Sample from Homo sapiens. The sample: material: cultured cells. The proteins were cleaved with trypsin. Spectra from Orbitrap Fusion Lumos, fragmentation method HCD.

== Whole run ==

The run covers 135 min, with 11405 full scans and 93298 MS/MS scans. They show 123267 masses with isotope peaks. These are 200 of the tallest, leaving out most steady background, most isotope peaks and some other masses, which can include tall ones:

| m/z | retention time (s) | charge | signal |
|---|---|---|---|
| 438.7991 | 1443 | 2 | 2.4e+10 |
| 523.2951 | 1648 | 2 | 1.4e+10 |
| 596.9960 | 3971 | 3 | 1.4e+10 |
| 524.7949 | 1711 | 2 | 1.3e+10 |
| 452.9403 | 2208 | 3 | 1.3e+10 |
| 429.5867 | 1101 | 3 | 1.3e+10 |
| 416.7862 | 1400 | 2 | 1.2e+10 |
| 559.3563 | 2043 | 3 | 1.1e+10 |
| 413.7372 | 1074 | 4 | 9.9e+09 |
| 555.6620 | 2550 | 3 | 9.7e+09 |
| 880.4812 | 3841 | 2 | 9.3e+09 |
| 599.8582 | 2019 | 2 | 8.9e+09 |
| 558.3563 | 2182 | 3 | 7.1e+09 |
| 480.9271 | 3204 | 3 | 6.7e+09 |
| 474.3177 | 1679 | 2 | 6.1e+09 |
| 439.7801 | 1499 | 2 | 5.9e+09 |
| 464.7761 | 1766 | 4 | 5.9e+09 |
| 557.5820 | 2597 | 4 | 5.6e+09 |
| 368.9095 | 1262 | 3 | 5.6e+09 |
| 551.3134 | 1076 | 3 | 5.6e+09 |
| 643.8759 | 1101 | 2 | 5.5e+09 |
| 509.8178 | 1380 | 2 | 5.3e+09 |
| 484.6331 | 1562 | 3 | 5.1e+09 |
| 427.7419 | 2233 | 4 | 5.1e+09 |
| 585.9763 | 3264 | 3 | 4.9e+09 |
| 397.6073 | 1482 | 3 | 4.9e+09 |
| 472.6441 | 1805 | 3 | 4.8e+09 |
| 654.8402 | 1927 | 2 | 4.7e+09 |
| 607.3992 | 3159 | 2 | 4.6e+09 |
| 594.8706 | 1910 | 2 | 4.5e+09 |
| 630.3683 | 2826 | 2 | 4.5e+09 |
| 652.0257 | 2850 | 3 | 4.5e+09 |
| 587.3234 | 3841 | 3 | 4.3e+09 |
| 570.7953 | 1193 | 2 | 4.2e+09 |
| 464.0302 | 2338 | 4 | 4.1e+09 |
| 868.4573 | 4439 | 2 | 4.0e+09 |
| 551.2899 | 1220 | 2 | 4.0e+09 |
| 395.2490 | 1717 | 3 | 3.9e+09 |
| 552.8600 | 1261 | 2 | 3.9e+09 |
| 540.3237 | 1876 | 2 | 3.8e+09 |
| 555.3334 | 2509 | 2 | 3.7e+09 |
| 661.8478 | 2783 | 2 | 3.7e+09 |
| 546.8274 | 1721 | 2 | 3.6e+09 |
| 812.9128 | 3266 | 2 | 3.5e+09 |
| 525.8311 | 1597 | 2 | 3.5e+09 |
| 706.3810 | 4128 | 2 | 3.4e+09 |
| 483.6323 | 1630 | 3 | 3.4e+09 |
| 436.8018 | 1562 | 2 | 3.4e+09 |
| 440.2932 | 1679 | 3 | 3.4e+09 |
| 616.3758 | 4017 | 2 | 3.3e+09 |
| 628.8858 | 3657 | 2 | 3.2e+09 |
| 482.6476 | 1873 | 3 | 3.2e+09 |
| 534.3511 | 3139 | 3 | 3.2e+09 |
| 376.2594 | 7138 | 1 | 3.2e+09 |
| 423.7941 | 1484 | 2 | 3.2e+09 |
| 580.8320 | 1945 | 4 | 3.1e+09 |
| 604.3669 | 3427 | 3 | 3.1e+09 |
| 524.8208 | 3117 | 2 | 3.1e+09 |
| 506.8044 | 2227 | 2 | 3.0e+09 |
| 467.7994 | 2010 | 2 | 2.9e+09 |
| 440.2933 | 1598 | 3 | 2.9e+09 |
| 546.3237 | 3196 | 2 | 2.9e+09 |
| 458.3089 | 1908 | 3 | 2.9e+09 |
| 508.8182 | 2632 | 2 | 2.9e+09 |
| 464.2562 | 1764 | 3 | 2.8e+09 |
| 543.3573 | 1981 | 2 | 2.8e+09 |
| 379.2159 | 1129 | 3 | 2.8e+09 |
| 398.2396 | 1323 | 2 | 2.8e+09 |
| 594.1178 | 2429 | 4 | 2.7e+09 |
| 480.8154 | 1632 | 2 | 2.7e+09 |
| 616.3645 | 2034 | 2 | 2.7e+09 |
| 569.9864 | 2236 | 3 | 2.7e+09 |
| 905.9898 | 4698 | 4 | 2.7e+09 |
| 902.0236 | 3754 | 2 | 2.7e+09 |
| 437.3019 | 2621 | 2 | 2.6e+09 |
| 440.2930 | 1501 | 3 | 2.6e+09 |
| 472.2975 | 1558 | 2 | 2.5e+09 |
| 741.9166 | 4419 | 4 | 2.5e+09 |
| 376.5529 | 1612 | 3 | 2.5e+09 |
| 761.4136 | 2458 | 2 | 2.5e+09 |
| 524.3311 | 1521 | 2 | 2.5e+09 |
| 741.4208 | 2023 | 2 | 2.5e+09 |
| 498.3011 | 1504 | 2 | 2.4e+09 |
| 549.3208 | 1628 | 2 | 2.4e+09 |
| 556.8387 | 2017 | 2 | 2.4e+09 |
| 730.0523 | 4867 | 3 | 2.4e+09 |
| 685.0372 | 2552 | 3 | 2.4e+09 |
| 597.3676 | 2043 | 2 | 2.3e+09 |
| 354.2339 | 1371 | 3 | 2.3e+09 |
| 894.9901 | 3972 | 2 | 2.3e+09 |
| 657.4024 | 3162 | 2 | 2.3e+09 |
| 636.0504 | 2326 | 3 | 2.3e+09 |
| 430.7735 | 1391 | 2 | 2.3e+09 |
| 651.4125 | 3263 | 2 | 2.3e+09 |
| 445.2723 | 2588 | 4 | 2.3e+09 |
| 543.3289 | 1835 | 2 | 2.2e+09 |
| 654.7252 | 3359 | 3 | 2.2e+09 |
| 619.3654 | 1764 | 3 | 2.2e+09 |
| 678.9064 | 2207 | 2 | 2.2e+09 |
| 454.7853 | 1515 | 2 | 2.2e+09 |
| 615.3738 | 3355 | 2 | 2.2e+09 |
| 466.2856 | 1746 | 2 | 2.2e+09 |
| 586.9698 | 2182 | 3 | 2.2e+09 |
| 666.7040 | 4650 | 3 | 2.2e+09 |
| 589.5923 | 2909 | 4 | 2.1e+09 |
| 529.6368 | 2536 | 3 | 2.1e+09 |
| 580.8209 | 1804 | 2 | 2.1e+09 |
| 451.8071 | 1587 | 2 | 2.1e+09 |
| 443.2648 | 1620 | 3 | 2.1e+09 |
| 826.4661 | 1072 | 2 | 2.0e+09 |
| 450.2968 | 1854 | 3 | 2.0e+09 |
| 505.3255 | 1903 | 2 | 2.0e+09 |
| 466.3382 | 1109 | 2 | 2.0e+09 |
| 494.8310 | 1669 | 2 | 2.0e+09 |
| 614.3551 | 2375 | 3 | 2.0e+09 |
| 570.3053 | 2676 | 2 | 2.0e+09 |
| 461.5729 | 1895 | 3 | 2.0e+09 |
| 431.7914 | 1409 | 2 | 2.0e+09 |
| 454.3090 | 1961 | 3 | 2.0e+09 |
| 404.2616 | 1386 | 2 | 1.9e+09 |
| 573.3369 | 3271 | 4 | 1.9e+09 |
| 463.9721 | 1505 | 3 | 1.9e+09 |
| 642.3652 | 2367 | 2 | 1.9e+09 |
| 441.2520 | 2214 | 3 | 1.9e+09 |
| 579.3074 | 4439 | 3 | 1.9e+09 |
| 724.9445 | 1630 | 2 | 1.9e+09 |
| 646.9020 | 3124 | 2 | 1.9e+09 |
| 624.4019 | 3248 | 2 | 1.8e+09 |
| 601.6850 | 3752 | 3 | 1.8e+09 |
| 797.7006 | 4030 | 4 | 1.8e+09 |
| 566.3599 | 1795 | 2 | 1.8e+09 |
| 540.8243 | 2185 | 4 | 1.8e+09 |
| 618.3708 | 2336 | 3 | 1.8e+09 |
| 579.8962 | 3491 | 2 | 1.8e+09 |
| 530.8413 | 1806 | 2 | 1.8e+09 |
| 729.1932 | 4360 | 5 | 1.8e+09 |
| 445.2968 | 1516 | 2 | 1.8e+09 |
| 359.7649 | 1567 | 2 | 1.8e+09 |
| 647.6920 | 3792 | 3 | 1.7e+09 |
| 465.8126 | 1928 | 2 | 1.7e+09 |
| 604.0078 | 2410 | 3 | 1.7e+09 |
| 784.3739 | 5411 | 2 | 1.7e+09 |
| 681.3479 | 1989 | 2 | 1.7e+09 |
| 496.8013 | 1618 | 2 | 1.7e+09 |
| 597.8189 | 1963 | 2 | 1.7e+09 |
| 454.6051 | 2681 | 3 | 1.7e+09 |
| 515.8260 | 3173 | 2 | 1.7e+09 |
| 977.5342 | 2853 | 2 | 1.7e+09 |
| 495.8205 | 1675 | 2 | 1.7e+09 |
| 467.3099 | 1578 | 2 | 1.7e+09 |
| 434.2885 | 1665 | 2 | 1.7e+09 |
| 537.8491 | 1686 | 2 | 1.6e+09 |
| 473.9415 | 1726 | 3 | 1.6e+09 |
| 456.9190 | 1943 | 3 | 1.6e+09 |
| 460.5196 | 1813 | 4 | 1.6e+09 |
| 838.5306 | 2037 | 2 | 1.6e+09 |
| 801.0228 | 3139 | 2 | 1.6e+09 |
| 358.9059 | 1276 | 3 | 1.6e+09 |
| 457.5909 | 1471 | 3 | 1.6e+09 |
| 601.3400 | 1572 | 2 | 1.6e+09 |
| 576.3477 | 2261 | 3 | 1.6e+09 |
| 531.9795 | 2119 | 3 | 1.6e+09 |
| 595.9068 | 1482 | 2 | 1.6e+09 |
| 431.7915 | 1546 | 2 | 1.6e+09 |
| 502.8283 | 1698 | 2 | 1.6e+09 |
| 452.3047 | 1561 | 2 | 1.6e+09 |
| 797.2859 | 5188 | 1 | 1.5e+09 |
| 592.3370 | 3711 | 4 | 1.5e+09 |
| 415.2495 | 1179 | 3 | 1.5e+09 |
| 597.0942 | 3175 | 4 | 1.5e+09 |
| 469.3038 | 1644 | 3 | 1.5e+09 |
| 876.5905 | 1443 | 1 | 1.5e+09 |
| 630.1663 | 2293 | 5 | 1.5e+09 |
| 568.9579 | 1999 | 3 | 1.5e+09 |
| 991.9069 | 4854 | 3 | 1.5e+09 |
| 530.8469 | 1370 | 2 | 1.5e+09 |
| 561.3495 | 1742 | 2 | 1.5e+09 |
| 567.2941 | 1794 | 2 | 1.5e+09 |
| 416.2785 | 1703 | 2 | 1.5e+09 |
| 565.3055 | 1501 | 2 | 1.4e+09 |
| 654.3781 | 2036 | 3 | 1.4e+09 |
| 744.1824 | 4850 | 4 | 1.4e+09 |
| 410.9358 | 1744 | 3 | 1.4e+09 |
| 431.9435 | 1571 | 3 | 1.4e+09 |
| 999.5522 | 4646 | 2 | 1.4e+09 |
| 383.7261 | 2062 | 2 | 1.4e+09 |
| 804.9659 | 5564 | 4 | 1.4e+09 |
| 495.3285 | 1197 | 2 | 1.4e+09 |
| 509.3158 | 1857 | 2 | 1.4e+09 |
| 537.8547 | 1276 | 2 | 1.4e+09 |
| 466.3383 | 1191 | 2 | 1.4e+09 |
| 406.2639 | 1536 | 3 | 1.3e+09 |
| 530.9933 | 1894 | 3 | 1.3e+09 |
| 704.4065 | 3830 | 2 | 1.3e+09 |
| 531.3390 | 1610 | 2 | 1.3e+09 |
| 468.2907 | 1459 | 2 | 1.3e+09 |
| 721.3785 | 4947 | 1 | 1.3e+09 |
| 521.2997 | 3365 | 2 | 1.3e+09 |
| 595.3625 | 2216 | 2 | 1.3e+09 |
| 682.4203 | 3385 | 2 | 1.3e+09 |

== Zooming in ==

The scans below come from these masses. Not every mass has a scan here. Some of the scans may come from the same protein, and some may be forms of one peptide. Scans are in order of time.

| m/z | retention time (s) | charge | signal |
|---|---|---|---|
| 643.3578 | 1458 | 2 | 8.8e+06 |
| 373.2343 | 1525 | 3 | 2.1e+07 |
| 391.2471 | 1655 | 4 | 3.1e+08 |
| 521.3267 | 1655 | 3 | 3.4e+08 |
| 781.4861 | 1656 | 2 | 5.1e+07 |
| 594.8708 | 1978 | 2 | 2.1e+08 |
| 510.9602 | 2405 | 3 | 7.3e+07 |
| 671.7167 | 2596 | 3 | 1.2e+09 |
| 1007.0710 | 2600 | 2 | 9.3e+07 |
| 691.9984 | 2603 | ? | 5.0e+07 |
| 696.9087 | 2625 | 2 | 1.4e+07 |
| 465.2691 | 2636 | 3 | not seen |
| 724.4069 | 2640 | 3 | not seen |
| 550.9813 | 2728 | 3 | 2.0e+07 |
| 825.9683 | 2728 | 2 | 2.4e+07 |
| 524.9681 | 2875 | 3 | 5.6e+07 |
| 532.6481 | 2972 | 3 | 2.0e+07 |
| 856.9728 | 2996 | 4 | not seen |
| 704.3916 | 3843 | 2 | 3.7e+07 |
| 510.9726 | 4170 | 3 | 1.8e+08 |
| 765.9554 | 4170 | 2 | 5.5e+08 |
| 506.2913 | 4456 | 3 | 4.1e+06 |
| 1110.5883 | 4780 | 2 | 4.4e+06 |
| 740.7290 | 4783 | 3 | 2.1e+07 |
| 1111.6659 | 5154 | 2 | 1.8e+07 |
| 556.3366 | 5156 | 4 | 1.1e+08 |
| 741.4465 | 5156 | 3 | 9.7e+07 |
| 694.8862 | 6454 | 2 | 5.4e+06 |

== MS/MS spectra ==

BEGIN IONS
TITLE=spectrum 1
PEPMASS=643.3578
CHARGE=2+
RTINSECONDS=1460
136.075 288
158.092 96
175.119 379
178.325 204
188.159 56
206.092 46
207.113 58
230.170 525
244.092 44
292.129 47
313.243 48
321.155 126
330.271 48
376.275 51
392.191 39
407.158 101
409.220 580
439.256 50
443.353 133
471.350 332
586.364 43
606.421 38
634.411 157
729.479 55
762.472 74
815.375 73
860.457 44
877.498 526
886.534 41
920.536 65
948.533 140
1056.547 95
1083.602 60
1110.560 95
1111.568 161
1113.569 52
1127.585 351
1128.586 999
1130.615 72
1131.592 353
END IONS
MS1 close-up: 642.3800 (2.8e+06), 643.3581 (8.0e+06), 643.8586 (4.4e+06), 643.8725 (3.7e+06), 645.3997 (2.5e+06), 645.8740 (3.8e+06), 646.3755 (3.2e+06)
Ions assigned: 136.075 immonium Y, 158.092 y1-NH3, 175.119 y1, 230.170 whole tag, 244.092 int. QD, 292.129 int. YQ, 321.155 y2-NH3, 330.271 a1, 392.191 y3-NH3, 407.158 int. YQD, 409.220 y3, 439.256 b5 2+, 443.353 a2, 471.350 b2, 606.421 a3, 634.411 b3, 762.472 b4, 815.375 y6, 860.457 b5-NH3, 877.498 b5, 920.536 a6, 948.533 b6
Top candidate: K[TMT6plex]IYQDAYR
Confidence in the match: low
Alternatives: [TMT6plex]-KIYQDAYR (very low)
These differ only in where the modification sits.
Protein: Transcription factor A, mitochondrial (TFAM, Q00059), if the peptide is right

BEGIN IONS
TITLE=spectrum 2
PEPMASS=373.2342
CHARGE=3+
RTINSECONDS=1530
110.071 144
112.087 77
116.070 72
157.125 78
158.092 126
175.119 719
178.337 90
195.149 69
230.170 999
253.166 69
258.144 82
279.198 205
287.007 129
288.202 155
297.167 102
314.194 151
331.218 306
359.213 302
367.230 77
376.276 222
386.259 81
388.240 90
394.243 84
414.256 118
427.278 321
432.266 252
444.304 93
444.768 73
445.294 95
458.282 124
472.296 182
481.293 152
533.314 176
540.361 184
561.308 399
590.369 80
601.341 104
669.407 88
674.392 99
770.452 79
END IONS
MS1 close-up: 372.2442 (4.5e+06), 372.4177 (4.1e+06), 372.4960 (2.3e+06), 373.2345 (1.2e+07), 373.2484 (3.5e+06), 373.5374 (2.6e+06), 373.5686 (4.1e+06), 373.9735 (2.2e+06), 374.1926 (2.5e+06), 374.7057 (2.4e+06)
Ions assigned: 112.087 immonium R-NH3, 158.092 y1-NH3, 175.119 y1, 230.170 whole tag, 279.198 y4 2+, 314.194 y2-NH3, 331.218 b1, 367.230 precursor-H2O 3+, 394.243 y6 2+, 414.256 b2-H2O, 427.278 y3-NH3, 432.266 b2, 444.304 y3, 472.296 b6 2+, 533.314 a3, 540.361 y4-NH3, 561.308 b3, 669.407 y5-NH3, 674.392 b4, 770.452 y6-NH3
Top candidate: [TMT6plex]-TTELIRR
Confidence in the match: very high
Alternatives: none found
Protein: Transcription factor A, mitochondrial (TFAM, Q00059)

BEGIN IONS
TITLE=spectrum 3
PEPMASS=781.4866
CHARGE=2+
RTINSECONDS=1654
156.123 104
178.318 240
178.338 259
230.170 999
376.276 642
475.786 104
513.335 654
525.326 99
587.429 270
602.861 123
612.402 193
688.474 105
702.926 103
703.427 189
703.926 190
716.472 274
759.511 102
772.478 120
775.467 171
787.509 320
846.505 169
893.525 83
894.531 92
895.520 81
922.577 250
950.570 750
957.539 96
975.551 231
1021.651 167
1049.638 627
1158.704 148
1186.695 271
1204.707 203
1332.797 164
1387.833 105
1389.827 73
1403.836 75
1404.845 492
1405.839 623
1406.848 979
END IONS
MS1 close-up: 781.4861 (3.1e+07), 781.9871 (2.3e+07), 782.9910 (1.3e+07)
Ions assigned: 230.170 whole tag, 376.276 y1, 475.786 b4 2+, 513.335 y2, 525.326 b5 2+, 587.429 b1, 612.402 y3, 688.474 a2, 716.472 b2, 759.511 a3, 772.478 precursor-H2O 2+, 775.467 y4, 787.509 b3, 846.505 y5, 922.577 a4, 950.570 b4, 957.539 y6-H2O, 975.551 y6, 1021.651 a5, 1049.638 b5, 1158.704 a6, 1186.695 b6
Top candidate: [TMT6plex]-K[TMT6plex]EAYVHK[TMT6plex]
Confidence in the match: very high
Alternatives: none found
Protein: Protein mago nashi homolog 2 (MAGOHB, Q96A72) (or a close relative)

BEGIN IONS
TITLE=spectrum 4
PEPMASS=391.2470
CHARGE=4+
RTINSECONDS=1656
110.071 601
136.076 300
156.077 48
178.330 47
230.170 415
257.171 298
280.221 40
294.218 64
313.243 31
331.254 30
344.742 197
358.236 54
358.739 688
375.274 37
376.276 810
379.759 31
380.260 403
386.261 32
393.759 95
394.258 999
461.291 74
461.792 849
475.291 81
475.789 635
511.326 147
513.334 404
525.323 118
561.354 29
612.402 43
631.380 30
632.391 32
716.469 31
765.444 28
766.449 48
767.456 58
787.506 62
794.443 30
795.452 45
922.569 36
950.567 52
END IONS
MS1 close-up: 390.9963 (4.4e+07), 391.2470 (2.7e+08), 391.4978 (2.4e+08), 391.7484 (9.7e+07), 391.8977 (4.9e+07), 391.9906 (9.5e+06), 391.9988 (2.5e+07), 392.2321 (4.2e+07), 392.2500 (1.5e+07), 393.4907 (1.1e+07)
The same neutral mass as scan 3, in a different charge state and at about the same time. The peaks in common include that scan's b2, b3, b4, b4 2+, b5 2+, y1, y2 and y3.
Ions assigned: 110.071 immonium H, 136.076 immonium Y, 230.170 whole tag, 257.171 y2 2+, 294.218 b1 2+, 358.739 b2 2+, 376.276 y1, 394.258 b3 2+, 475.789 b4 2+, 513.334 y2, 525.323 b5 2+, 612.402 y3, 716.469 b2, 787.506 b3, 922.569 a4, 950.567 b4
Top candidate: [TMT6plex]-K[TMT6plex]EAYVHK[TMT6plex]
Confidence in the match: very high
Alternatives: none found
Protein: Protein mago nashi homolog 2 (MAGOHB, Q96A72) (or a close relative)

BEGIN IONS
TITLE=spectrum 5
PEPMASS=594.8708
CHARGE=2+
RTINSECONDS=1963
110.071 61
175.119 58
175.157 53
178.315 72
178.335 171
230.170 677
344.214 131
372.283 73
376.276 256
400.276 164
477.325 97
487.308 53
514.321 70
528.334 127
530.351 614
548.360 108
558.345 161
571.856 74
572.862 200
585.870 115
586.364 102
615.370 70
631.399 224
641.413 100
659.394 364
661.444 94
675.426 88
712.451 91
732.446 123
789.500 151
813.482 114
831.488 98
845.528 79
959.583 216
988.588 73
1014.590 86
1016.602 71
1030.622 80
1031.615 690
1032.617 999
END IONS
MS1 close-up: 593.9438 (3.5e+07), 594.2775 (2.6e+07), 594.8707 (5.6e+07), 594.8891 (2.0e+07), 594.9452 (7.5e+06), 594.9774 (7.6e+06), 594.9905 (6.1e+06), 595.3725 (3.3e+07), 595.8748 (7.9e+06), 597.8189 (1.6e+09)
Ions assigned: 230.170 whole tag, 344.214 b1, 376.276 y1, 528.334 b3, 585.870 precursor-H2O 2+, 586.364 precursor-NH3 2+, 641.413 b4, 732.446 y5, 845.528 y6
Top candidate: [TMT6plex]-NLALGDK[TMT6plex]
Confidence in the match: low
Alternatives: none found

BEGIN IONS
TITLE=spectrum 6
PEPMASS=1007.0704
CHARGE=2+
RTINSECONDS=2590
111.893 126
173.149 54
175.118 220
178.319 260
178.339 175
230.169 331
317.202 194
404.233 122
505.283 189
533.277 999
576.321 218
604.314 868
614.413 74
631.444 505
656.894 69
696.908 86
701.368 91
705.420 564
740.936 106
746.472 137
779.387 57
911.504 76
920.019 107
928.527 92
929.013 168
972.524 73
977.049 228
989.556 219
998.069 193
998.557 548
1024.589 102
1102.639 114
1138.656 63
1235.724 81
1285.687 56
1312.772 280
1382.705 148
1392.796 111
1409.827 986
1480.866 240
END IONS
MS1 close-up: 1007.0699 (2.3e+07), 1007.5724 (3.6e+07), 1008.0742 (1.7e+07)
Ions assigned: 175.118 y1, 230.169 whole tag, 317.202 b1, 404.233 b2, 505.283 a3, 533.277 b3, 576.321 a4, 604.314 b4, 614.413 y3-NH3, 631.444 y3, 656.894 y9 2+, 696.908 y10-NH3 2+, 701.368 b5, 705.420 y10 2+, 740.936 y11 2+, 746.472 y4, 911.504 b7, 920.019 b13 2+, 972.524 y6-NH3, 989.556 y6, 998.069 precursor-H2O 2+, 998.557 precursor-NH3 2+, 1024.589 b8, 1102.639 y7, 1312.772 y9, 1382.705 b11, 1392.796 y10-NH3, 1409.827 y10, 1480.866 y11
Top candidate: [TMT6plex]-SSEAPPLINEDVK[TMT6plex]R
Confidence in the match: very high
Alternatives: none found
Protein: Dolichyl-diphosphooligosaccharide--protein glycosyltransferase subunit 1 (RPN1, P04843)

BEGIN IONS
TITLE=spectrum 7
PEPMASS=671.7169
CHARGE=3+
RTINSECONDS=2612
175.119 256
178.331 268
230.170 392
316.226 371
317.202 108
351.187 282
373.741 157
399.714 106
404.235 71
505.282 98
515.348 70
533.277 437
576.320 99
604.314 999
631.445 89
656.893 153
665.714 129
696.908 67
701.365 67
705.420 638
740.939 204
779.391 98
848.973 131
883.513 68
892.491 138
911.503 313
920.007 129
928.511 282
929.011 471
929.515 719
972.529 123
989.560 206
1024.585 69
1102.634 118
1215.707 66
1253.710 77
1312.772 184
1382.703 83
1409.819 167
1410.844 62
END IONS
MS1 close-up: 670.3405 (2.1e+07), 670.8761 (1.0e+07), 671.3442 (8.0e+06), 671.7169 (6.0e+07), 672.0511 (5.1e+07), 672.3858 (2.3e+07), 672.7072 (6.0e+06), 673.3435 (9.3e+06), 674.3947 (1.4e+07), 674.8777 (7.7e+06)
Same neutral mass as scan 6, in a different charge state and at about the same time. Recurring here: that scan's y3, y6, y7, y9, y9 2+, y10, y10 2+ and y11 2+.
Ions assigned: 175.119 y1, 230.170 whole tag, 316.226 y3 2+, 317.202 b1, 373.741 y4 2+, 404.235 b2, 505.282 a3, 515.348 y2-NH3, 533.277 b3, 576.320 a4, 604.314 b4, 631.445 y3, 656.893 y9 2+, 665.714 precursor-H2O 3+, 696.908 y10-NH3 2+, 701.365 b5, 705.420 y10 2+, 740.939 y11 2+, 848.973 y13 2+, 883.513 a7, 911.503 b7, 920.007 b13 2+, 972.529 y6-NH3, 989.560 y6, 1024.585 b8, 1102.634 y7, 1312.772 y9, 1382.703 b11, 1409.819 y10
Top candidate: [TMT6plex]-SSEAPPLINEDVK[TMT6plex]R
Confidence in the match: very high
Alternatives: none found
Protein: Dolichyl-diphosphooligosaccharide--protein glycosyltransferase subunit 1 (RPN1, P04843)

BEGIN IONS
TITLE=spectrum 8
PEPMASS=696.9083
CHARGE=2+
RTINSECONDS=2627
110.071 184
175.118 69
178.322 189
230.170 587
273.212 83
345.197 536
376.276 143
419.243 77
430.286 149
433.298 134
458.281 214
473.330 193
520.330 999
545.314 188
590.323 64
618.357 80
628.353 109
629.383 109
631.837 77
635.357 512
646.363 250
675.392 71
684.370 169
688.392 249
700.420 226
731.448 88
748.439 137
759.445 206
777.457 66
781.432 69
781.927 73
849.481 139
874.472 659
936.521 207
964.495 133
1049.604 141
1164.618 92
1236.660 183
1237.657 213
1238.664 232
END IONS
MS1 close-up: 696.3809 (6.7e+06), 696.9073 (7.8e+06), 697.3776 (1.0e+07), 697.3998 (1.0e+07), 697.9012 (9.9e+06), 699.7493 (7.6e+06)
Ions assigned: 230.170 whole tag, 345.197 b1, 376.276 y1, 430.286 a2, 433.298 y2, 458.281 b2, 520.330 y3, 545.314 b3, 628.353 b4-H2O, 646.363 b4, 688.392 precursor-NH3 2+, 731.448 a5, 759.445 b5
Top candidate: [TMT6plex]-DISTLNSGK[TMT6plex]
Confidence in the match: very high
Alternatives: none found
Protein: Dolichyl-diphosphooligosaccharide--protein glycosyltransferase subunit 1 (RPN1, P04843)

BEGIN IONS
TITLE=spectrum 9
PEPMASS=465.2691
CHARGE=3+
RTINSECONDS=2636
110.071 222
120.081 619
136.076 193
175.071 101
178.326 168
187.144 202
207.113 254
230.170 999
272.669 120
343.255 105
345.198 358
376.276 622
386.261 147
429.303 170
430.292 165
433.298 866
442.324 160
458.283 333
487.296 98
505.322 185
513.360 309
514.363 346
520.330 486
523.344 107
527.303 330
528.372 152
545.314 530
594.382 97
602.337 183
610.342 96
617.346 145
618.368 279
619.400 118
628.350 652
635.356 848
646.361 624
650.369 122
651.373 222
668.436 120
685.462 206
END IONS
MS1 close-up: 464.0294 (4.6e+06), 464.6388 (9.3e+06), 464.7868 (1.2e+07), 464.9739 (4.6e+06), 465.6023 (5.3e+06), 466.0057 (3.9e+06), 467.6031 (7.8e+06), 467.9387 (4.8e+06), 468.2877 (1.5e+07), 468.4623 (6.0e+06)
Against scan 8, the neutral mass is about 0.98 Da heavier. Recurring here: that scan's b1, b2, b3, b4, y1, y2 and y3.
Ions assigned: 230.170 whole tag, 345.198 b1, 376.276 y1, 433.298 y2, 458.283 b2, 520.330 y3, 527.303 b3-H2O, 545.314 b3, 617.346 y4-H2O, 618.368 a4, 628.350 b4-H2O, 635.356 y4, 646.361 b4
Top candidate: [TMT6plex]-DISTLN[Deamidated]SGK[TMT6plex]
Confidence in the match: very high
Alternatives: none found
Protein: Dolichyl-diphosphooligosaccharide--protein glycosyltransferase subunit 1 (RPN1, P04843)

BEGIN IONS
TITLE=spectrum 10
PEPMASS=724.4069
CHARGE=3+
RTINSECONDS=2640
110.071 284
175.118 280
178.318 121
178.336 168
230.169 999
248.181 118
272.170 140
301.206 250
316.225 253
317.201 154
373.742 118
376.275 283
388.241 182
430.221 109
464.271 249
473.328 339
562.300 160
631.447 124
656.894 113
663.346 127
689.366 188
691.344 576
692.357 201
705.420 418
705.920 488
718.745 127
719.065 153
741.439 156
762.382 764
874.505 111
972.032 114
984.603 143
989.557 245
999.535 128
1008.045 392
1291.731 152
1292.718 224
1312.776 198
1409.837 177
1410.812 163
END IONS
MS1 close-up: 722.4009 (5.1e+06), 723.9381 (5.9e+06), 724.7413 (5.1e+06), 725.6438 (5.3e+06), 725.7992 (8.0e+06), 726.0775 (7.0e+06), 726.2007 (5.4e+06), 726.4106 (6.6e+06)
Compared with scan 7, this peptide measures about 158.07 Da heavier. The peaks in common include that scan's y3, y3 2+, y4 2+, y6, y9, y9 2+, y10 and y10 2+. Shifted by that mass: that scan's b2 to 562.300 (b4 here), b3 to 691.344 (b5 here), b4 to 762.382 (b6 here).
Ions assigned: 175.118 y1, 230.169 whole tag, 316.225 y3 2+, 317.201 b1, 373.742 y4 2+, 388.241 b2, 562.300 b4, 631.447 y3, 656.894 y9 2+, 663.346 a5, 691.344 b5, 705.420 y10 2+, 705.920 y10 2+ isotope, 762.382 b6, 989.557 y6, 1312.776 y9, 1409.837 y10
Top candidate: [TMT6plex]-SASSEAPPLINEDVK[TMT6plex]R
Confidence in the match: very high
Alternatives: none found
Protein: Dolichyl-diphosphooligosaccharide--protein glycosyltransferase subunit 1 (RPN1, P04843)

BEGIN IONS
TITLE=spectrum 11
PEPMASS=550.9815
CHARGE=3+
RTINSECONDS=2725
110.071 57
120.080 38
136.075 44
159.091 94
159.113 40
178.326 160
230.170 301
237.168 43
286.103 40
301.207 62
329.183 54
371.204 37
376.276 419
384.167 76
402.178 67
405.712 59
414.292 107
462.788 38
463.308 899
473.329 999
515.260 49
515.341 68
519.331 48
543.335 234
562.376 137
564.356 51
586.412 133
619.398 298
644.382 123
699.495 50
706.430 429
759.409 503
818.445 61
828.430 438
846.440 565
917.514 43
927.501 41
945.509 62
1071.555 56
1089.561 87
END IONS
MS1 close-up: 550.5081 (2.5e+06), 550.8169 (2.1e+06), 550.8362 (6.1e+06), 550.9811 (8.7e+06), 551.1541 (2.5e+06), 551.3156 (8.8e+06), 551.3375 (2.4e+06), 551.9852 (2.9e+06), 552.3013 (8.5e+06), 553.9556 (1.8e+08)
Ions assigned: 230.170 whole tag, 301.207 b1, 376.276 y1, 414.292 b2, 463.308 y2, 515.341 a3, 543.335 b3, 562.376 y3, 619.398 y4, 644.382 b4, 706.430 y5, 759.409 b5, 818.445 a6, 828.430 b6-H2O, 846.440 b6, 917.514 a7, 927.501 b7-H2O, 945.509 b7, 1071.555 b9-H2O, 1089.561 b9
Top candidate: [TMT6plex]-ALETDSVSGVSK[TMT6plex]
Confidence in the match: very high
Alternatives: none found
Protein: Polycomb protein SUZ12 (SUZ12, Q15022)

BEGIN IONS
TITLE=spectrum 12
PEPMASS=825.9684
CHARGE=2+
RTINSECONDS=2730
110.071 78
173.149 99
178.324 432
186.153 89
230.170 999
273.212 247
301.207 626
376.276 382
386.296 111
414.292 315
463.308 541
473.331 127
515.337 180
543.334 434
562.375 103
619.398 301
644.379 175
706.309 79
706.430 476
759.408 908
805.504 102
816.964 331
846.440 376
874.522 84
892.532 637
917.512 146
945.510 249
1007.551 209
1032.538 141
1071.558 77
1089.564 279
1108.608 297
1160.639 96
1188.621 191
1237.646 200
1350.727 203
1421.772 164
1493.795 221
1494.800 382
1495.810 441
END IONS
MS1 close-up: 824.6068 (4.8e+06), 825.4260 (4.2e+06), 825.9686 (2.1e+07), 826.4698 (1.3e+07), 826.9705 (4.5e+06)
Same neutral mass as scan 11, in a different charge state and at about the same time. The peaks in common include scan 11's b6, b7, b9, y1, y2, y3, y4 and y5.
Ions assigned: 230.170 whole tag, 273.212 a1, 301.207 b1, 376.276 y1, 386.296 a2, 414.292 b2, 463.308 y2, 515.337 a3, 543.334 b3, 562.375 y3, 619.398 y4, 644.379 b4, 706.430 y5, 759.408 b5, 805.504 y6, 816.964 precursor-H2O 2+, 846.440 b6, 874.522 y7-H2O, 892.532 y7, 917.512 a7, 945.510 b7, 1007.551 y8, 1032.538 b8, 1071.558 b9-H2O, 1089.564 b9, 1108.608 y9, 1160.639 a10, 1188.621 b10, 1237.646 y10, 1350.727 y11
Top candidate: [TMT6plex]-ALETDSVSGVSK[TMT6plex]
Confidence in the match: very high
Alternatives: none found
Protein: Polycomb protein SUZ12 (SUZ12, Q15022)

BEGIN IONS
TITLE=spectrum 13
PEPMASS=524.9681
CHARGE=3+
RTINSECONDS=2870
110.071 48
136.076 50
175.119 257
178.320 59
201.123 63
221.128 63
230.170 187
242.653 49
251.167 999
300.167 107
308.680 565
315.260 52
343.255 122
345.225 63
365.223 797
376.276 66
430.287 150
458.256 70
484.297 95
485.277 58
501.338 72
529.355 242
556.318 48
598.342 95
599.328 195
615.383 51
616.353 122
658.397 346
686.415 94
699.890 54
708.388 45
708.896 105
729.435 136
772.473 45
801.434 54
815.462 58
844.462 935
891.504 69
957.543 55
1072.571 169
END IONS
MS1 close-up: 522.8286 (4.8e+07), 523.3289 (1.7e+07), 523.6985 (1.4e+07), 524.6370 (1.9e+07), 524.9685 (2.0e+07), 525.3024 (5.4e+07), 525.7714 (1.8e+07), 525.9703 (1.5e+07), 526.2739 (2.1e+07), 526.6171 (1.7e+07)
Ions assigned: nothing assigned
Top candidate: unknown

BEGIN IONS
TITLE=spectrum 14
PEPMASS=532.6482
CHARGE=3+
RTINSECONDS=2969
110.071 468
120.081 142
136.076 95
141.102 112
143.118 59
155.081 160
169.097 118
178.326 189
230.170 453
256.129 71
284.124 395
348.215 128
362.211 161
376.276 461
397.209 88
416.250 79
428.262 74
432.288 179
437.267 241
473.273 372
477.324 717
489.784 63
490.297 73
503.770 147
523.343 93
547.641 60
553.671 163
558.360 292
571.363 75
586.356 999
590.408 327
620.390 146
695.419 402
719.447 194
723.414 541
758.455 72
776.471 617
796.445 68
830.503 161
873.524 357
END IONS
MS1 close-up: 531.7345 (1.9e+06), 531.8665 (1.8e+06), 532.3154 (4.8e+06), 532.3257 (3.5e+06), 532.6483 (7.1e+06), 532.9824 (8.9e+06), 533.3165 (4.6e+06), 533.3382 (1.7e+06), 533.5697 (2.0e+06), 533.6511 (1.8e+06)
Ions assigned: 110.071 immonium H, 155.081 int. PG, 230.170 whole tag, 284.124 int. PGE, 362.211 b4 2+, 376.276 y1, 397.209 int. PGEL, 416.250 b1, 428.262 y6-H2O 2+, 437.267 y6 2+, 473.273 b2, 477.324 y2, 503.770 b7 2+, 558.360 a3, 586.356 b3, 590.408 y3, 695.419 a4, 719.447 y4, 723.414 b4, 758.455 y5-H2O, 776.471 y5, 873.524 y6
Top candidate: [TMT6plex]-WGLHPGELTK[TMT6plex]
Confidence in the match: very high
Alternatives: none found
Protein: Retinoic acid-induced protein 1 (RAI1, Q7Z5J4)

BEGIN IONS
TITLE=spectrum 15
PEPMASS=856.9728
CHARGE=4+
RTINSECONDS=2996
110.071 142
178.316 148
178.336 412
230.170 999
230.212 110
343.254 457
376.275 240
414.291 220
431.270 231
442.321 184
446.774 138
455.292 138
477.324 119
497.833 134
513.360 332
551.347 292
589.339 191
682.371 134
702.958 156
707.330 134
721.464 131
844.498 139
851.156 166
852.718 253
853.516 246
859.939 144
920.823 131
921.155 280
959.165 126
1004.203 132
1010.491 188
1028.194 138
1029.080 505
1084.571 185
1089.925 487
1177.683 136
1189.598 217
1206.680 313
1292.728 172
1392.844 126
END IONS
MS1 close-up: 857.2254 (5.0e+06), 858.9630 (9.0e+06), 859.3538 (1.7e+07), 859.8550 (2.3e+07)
Ions assigned: 110.071 immonium H, 230.170 whole tag, 343.254 b1, 376.275 y1, 414.291 b2, 431.270 y5 2+, 477.324 y2, 551.347 b3, 589.339 y3-NH3, 702.958 b9 2+, 721.464 b5, 844.498 y5-NH3, 853.516 b12 2+, 859.939 y12 2+, 920.823 y20 3+, 921.155 y20 3+ isotope, 1004.203 y22 3+, 1010.491 y15 2+
Top candidate: [TMT6plex]-LAHLGVQVK[TMT6plex]GEDEEENNLEVRETK[TMT6plex] isolated at M+1
Confidence in the match: high
Alternatives: none found
Protein: Dolichyl-diphosphooligosaccharide--protein glycosyltransferase subunit 1 (RPN1, P04843)

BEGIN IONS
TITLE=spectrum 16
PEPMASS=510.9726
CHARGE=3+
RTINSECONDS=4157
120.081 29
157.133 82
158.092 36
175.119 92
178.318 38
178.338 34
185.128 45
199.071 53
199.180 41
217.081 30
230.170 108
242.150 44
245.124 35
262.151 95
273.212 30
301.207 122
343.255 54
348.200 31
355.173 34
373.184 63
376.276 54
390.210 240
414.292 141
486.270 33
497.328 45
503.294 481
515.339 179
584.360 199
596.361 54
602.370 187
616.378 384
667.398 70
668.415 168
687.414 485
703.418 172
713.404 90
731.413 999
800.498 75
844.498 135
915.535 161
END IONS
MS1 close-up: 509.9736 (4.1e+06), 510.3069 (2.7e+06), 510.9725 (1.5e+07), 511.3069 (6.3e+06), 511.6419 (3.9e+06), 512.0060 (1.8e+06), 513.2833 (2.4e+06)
Ions assigned: 157.133 int. IA-CO, 158.092 y1-NH3, 175.119 y1, 185.128 int. IA, 199.071 int. SE-H2O, 217.081 int. SE, 230.170 whole tag, 242.150 int. LQ, 245.124 y2-NH3, 262.151 y2, 273.212 a1, 301.207 b1, 373.184 y3-NH3, 390.210 y3, 414.292 b2, 486.270 y4-NH3, 497.328 b3-H2O, 503.294 y4, 515.339 b3, 584.360 b4-H2O, 602.370 b4, 616.378 y5, 687.414 y6, 703.418 a5, 713.404 b5-H2O, 731.413 b5, 800.498 y7, 844.498 b6, 915.535 b7
Top candidate: [TMT6plex]-ALTSEIALLQSR
Confidence in the match: very high
Alternatives: none found
Protein: Dolichyl-diphosphooligosaccharide--protein glycosyltransferase subunit 1 (RPN1, P04843)

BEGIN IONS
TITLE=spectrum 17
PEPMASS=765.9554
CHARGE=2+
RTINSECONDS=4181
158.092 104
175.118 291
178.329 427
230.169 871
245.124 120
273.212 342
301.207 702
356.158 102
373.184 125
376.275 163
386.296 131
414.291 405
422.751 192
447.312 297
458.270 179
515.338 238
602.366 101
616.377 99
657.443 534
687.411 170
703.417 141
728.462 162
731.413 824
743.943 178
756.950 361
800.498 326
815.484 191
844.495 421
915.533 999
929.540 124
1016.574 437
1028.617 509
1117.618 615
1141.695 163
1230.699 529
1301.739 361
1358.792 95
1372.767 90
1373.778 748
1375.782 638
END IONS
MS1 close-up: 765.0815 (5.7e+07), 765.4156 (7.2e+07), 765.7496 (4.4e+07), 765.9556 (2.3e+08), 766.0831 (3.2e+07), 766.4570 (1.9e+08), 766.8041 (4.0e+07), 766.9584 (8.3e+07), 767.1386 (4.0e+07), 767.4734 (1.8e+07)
Same neutral mass as scan 16, at another charge and at about the same time. Shared peaks include that scan's b4, b5, b6, b7, y1, y5, y6 and y7.
Ions assigned: 158.092 y1-NH3, 175.118 y1, 230.169 whole tag, 245.124 y2-NH3, 273.212 a1, 301.207 b1, 373.184 y3-NH3, 386.296 a2, 414.291 b2, 515.338 b3, 602.366 b4, 616.377 y5, 687.411 y6, 703.417 a5, 731.413 b5, 756.950 precursor-H2O 2+, 800.498 y7, 844.495 b6, 915.533 b7, 929.540 y8, 1016.574 y9, 1028.617 b8, 1117.618 y10, 1141.695 b9, 1230.699 y11
Top candidate: [TMT6plex]-ALTSEIALLQSR
Confidence in the match: very high
Alternatives: none found
Protein: Dolichyl-diphosphooligosaccharide--protein glycosyltransferase subunit 1 (RPN1, P04843)

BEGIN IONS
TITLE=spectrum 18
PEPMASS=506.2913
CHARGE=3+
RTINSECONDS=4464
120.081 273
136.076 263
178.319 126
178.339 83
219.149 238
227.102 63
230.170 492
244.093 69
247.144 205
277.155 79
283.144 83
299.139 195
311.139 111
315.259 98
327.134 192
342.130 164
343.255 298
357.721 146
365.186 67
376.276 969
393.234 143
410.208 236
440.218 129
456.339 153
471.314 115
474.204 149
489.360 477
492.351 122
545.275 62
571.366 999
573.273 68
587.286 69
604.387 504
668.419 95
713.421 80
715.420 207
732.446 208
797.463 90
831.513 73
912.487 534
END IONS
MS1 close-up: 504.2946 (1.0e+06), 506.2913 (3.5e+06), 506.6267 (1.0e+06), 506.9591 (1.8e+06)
Ions assigned: 120.081 immonium F, 136.076 immonium Y, 219.149 a2, 230.170 whole tag, 244.093 int. QD, 247.144 b2, 277.155 int. YL, 283.144 int. FY-CO, 299.139 int. YY-CO, 311.139 int. FY, 327.134 int. YY, 357.721 y4-H2O 2+, 376.276 y1, 410.208 b3, 440.218 int. YYL, 474.204 int. FYY, 489.360 y2, 545.275 a4, 573.273 b4, 587.286 int. FYYL, 604.387 y3, 715.420 y4-NH3, 732.446 y4, 831.513 y5
Top candidate: VFYYLVQDLK[TMT6plex]
Confidence in the match: very high
Alternatives: none found
Protein: Protein mago nashi homolog 2 (MAGOHB, Q96A72) (or a close relative)

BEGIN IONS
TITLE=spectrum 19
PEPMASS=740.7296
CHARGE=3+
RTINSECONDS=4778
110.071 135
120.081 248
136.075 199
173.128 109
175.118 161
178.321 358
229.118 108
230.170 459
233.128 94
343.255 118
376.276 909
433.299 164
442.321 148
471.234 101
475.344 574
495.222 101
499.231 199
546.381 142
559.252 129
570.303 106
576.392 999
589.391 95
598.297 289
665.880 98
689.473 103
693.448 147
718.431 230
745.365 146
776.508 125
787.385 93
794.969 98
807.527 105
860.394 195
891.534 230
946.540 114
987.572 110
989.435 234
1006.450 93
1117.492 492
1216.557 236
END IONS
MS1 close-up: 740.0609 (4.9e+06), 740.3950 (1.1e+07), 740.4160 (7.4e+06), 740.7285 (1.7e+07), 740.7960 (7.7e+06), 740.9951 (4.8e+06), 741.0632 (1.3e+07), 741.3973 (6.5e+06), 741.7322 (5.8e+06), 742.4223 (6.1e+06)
Ions assigned: 110.071 immonium H, 120.081 immonium F, 229.118 int. ID, 230.170 whole tag, 376.276 y1, 471.234 a4, 475.344 y2, 495.222 b8 2+, 499.231 b4, 559.252 b9 2+, 570.303 a5, 576.392 y3, 598.297 b5, 689.473 y4, 745.365 b6, 776.508 y5, 860.394 b7, 891.534 y6, 989.435 b8, 1117.492 b9, 1216.557 b10
Top candidate: FVDHVFDEQVIDSLTVK[TMT6plex]
Confidence in the match: very high
Alternatives: none found
Protein: Dolichyl-diphosphooligosaccharide--protein glycosyltransferase subunit 1 (RPN1, P04843)

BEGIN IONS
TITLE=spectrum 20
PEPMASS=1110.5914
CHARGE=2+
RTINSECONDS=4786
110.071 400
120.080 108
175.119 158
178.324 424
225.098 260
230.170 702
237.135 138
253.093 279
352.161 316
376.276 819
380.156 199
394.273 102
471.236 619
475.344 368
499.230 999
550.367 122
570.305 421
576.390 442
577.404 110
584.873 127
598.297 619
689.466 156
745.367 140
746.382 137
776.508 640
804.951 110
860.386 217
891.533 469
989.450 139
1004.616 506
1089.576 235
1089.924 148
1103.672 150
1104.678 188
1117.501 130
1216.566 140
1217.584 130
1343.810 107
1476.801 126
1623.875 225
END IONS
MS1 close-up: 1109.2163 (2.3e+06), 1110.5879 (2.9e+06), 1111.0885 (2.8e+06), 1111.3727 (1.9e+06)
Same neutral mass as scan 19, at another charge and at about the same time. Recurring here: scan 19's b9, b10, y1, y2, y3, y4, y5 and y6.
Ions assigned: 110.071 immonium H, 120.080 immonium F, 225.098 int. DH-CO, 230.170 whole tag, 237.135 int. HV, 253.093 int. DH, 352.161 int. VDH, 376.276 y1, 471.236 a4, 475.344 y2, 499.230 b4, 570.305 a5, 576.390 y3, 598.297 b5, 689.466 y4, 745.367 b6, 776.508 y5, 860.386 b7, 891.533 y6, 989.450 b8, 1004.616 y7, 1103.672 y8, 1104.678 y8 isotope, 1117.501 b9, 1216.566 b10
Top candidate: FVDHVFDEQVIDSLTVK[TMT6plex]
Confidence in the match: very high
Alternatives: none found
Protein: Dolichyl-diphosphooligosaccharide--protein glycosyltransferase subunit 1 (RPN1, P04843)

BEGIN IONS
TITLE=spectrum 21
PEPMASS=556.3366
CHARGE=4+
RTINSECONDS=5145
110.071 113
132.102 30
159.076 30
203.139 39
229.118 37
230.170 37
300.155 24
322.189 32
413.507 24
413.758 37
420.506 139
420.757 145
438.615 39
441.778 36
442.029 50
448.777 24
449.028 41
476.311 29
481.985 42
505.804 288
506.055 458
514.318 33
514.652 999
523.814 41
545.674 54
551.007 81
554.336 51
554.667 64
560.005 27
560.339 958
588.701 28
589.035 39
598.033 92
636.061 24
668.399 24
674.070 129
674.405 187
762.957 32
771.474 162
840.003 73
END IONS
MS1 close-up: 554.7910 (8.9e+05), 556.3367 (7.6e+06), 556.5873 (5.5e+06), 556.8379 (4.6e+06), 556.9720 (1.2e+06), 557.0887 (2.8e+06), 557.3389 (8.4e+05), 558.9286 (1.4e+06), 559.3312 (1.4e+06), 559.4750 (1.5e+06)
Ions assigned: 110.071 immonium H, 132.102 y1, 203.139 y2, 229.118 int. ID, 230.170 whole tag, 300.155 y3-H2O, 322.189 b3 2+, 438.615 b7 3+, 476.311 b8 3+, 514.652 b9 3+, 560.339 b10 3+, 598.033 b11 3+, 674.070 b13 3+, 674.405 b13 3+ isotope, 762.957 b9-NH3 2+, 771.474 b9 2+, 840.003 b10 2+
Top candidate: [TMT6plex]-RQELVTK[TMT6plex]IDHILDAL
Confidence in the match: very high
Alternatives: none found
Protein: Dolichyl-diphosphooligosaccharide--protein glycosyltransferase subunit 1 (RPN1, P04843)

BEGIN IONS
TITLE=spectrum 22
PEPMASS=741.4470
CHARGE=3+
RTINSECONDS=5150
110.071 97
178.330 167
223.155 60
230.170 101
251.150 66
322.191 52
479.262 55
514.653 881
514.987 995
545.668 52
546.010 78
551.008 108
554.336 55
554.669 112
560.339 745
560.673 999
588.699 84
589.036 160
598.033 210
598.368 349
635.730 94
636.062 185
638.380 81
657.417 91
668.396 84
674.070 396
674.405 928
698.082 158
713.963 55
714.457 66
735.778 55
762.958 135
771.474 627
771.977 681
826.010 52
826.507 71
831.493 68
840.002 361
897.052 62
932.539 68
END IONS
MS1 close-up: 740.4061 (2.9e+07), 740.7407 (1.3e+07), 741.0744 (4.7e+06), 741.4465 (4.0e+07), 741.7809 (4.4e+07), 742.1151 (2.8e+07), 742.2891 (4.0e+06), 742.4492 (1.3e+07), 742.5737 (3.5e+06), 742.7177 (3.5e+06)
The same neutral mass as scan 21, at another charge and at about the same time. Recurring here: that scan's b3 2+, b9 2+ and b10 2+.
Ions assigned: 110.071 immonium H, 230.170 whole tag, 322.191 b3 2+, 657.417 b7 2+, 713.963 b8 2+, 735.778 precursor-NH3 3+, 762.958 b9-NH3 2+, 771.474 b9 2+, 771.977 b9 2+ isotope, 831.493 b10-NH3 2+, 840.002 b10 2+
Top candidate: [TMT6plex]-RQELVTK[TMT6plex]IDHILDAL
Confidence in the match: high
Alternatives: none found
Protein: Dolichyl-diphosphooligosaccharide--protein glycosyltransferase subunit 1 (RPN1, P04843)

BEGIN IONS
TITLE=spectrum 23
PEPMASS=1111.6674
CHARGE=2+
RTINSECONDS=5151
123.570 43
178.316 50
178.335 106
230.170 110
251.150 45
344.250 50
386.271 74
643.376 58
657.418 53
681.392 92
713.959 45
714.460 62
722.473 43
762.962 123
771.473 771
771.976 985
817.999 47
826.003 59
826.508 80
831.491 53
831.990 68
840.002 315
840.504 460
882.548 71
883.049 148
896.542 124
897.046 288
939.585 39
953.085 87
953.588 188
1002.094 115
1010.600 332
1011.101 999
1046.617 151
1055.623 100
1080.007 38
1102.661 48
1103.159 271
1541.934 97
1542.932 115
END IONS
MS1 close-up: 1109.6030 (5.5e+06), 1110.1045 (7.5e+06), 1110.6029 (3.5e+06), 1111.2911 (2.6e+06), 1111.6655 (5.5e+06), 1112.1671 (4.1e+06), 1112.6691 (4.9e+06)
The same neutral mass as scan 22, in a different charge state and at about the same time. Shared peaks include that scan's b7 2+, b8 2+, b9 2+ and b10 2+.
Ions assigned: 230.170 whole tag, 386.271 b1, 643.376 b3, 657.418 b7 2+, 681.392 y6, 713.959 b8 2+, 714.460 b8 2+ isotope, 762.962 b9-NH3 2+, 771.473 b9 2+, 771.976 b9 2+ isotope, 831.491 b10-NH3 2+, 831.990 b10-NH3 2+ isotope, 840.002 b10 2+, 840.504 b10 2+ isotope, 896.542 b11 2+, 953.085 b12 2+, 953.588 b12 2+ isotope, 1002.094 b13-NH3 2+, 1010.600 b13 2+, 1102.661 precursor-H2O 2+, 1103.159 precursor-NH3 2+, 1541.934 b9, 1542.932 b9 isotope
Top candidate: [TMT6plex]-RQELVTK[TMT6plex]IDHILDAL
Confidence in the match: very high
Alternatives: none found
Protein: Dolichyl-diphosphooligosaccharide--protein glycosyltransferase subunit 1 (RPN1, P04843)

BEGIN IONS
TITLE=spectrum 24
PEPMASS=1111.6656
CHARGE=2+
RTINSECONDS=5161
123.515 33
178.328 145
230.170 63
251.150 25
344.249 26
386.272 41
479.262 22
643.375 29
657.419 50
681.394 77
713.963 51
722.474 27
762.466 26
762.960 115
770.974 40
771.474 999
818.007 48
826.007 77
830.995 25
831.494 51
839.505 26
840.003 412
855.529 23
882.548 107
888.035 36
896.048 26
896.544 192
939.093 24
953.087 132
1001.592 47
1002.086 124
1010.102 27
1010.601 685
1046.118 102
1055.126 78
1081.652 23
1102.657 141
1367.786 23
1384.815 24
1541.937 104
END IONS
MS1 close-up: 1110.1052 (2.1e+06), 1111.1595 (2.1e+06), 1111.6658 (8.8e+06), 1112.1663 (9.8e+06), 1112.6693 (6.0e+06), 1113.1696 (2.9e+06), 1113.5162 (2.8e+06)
The same neutral mass as scan 22, in a different charge state and at about the same time. Shared peaks include that scan's b7 2+, b8 2+, b9 2+ and b10 2+.
Ions assigned: 230.170 whole tag, 251.150 int. HI, 386.272 b1, 479.262 int. IDHI, 643.375 b3, 657.419 b7 2+, 681.394 y6, 713.963 b8 2+, 762.466 b9-H2O 2+, 762.960 b9-NH3 2+, 771.474 b9 2+, 830.995 b10-H2O 2+, 831.494 b10-NH3 2+, 840.003 b10 2+, 855.529 b5, 888.035 b11-NH3 2+, 896.544 b11 2+, 953.087 b12 2+, 1001.592 b13-H2O 2+, 1002.086 b13-NH3 2+, 1010.601 b13 2+, 1046.118 b14 2+, 1102.657 precursor-H2O 2+, 1541.937 b9
Top candidate: [TMT6plex]-RQELVTK[TMT6plex]IDHILDAL
Confidence in the match: very high
Alternatives: none found
Protein: Dolichyl-diphosphooligosaccharide--protein glycosyltransferase subunit 1 (RPN1, P04843)

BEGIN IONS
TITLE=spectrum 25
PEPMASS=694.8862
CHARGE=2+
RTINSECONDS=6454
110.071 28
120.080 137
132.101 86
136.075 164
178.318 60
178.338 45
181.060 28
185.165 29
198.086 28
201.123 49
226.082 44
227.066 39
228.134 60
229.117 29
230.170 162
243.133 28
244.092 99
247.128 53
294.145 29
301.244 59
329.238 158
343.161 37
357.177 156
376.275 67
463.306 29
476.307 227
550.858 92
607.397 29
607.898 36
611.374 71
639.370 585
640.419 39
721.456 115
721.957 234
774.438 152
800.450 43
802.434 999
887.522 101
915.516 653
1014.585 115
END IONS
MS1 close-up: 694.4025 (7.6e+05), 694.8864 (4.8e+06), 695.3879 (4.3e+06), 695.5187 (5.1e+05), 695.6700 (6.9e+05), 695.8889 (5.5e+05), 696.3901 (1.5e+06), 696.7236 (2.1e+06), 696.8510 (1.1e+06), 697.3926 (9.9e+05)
Ions assigned: 120.080 immonium F, 132.101 y1, 136.075 immonium Y, 228.134 int. VQ, 229.117 y2-H2O, 230.170 whole tag, 244.092 int. QD, 247.128 y2, 301.244 a1, 329.238 b1, 343.161 int. VQD, 357.177 y3-H2O, 476.307 b2, 611.374 a3, 639.370 b3, 774.438 a4, 802.434 b4, 887.522 a5, 915.516 b5, 1014.585 b6
Top candidate: [TMT6plex]-VFYYLVQDL
Confidence in the match: very high
Alternatives: none found
Protein: Protein mago nashi homolog 2 (MAGOHB, Q96A72) (or a close relative)

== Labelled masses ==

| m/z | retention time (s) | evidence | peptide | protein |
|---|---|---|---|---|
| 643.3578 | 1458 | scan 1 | K[TMT6plex]IYQDAYR (only a guess) | TFAM, if the peptide is right |
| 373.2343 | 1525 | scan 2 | [TMT6plex]-TTELIRR | TFAM |
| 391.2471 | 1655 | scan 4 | [TMT6plex]-K[TMT6plex]EAYVHK[TMT6plex] | MAGOHB (or a close relative) |
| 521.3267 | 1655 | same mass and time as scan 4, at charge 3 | [TMT6plex]-K[TMT6plex]EAYVHK[TMT6plex] | MAGOHB (or a close relative) |
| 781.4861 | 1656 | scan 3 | [TMT6plex]-K[TMT6plex]EAYVHK[TMT6plex] | MAGOHB (or a close relative) |
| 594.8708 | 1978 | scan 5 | [TMT6plex]-NLALGDK[TMT6plex] (only a guess) | - |
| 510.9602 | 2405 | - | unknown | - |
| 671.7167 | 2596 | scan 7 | [TMT6plex]-SSEAPPLINEDVK[TMT6plex]R | RPN1 |
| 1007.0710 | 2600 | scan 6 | [TMT6plex]-SSEAPPLINEDVK[TMT6plex]R | RPN1 |
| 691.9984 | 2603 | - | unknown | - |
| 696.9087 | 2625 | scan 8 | [TMT6plex]-DISTLNSGK[TMT6plex] | RPN1 |
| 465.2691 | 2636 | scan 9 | [TMT6plex]-DISTLN[Deamidated]SGK[TMT6plex] | RPN1 |
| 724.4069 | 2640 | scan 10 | [TMT6plex]-SASSEAPPLINEDVK[TMT6plex]R | RPN1 |
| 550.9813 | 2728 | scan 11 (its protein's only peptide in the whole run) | [TMT6plex]-ALETDSVSGVSK[TMT6plex] | SUZ12 (rests on one peptide) |
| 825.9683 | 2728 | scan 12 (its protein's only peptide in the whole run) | [TMT6plex]-ALETDSVSGVSK[TMT6plex] | SUZ12 (rests on one peptide) |
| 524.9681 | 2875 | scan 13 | unknown | - |
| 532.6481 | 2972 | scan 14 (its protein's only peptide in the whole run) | [TMT6plex]-WGLHPGELTK[TMT6plex] | RAI1 (rests on one peptide) |
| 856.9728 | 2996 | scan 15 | [TMT6plex]-LAHLGVQVK[TMT6plex]GEDEEENNLEVRETK[TMT6plex] isolated at M+1 | RPN1 |
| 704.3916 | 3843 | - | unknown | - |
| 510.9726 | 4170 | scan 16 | [TMT6plex]-ALTSEIALLQSR | RPN1 |
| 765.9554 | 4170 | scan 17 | [TMT6plex]-ALTSEIALLQSR | RPN1 |
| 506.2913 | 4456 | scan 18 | VFYYLVQDLK[TMT6plex] | MAGOHB (or a close relative) |
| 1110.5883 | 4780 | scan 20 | FVDHVFDEQVIDSLTVK[TMT6plex] | RPN1 |
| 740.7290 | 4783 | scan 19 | FVDHVFDEQVIDSLTVK[TMT6plex] | RPN1 |
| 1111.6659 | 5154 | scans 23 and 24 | [TMT6plex]-RQELVTK[TMT6plex]IDHILDAL | RPN1 |
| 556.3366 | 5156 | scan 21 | [TMT6plex]-RQELVTK[TMT6plex]IDHILDAL | RPN1 |
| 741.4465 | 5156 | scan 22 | [TMT6plex]-RQELVTK[TMT6plex]IDHILDAL | RPN1 |
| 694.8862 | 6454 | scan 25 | [TMT6plex]-VFYYLVQDL | MAGOHB (or a close relative) |

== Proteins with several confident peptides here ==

- Scans 3, 4, 18 and 25: 3 peptides of Protein mago nashi homolog 2 (MAGOHB, Q96A72). These scans cover residues 50-56 and 123-132 of its 148 residues. Each could also come from a close relative.
- Scans 6, 7, 8, 9, 10, 15, 16, 17, 19, 20, 21, 22, 23 and 24: 7 peptides of Dolichyl-diphosphooligosaccharide--protein glycosyltransferase subunit 1 (RPN1, P04843). These scans cover residues 23-38, 81-104, 355-371, 508-516, 525-536 and 593-607 of its 607 residues.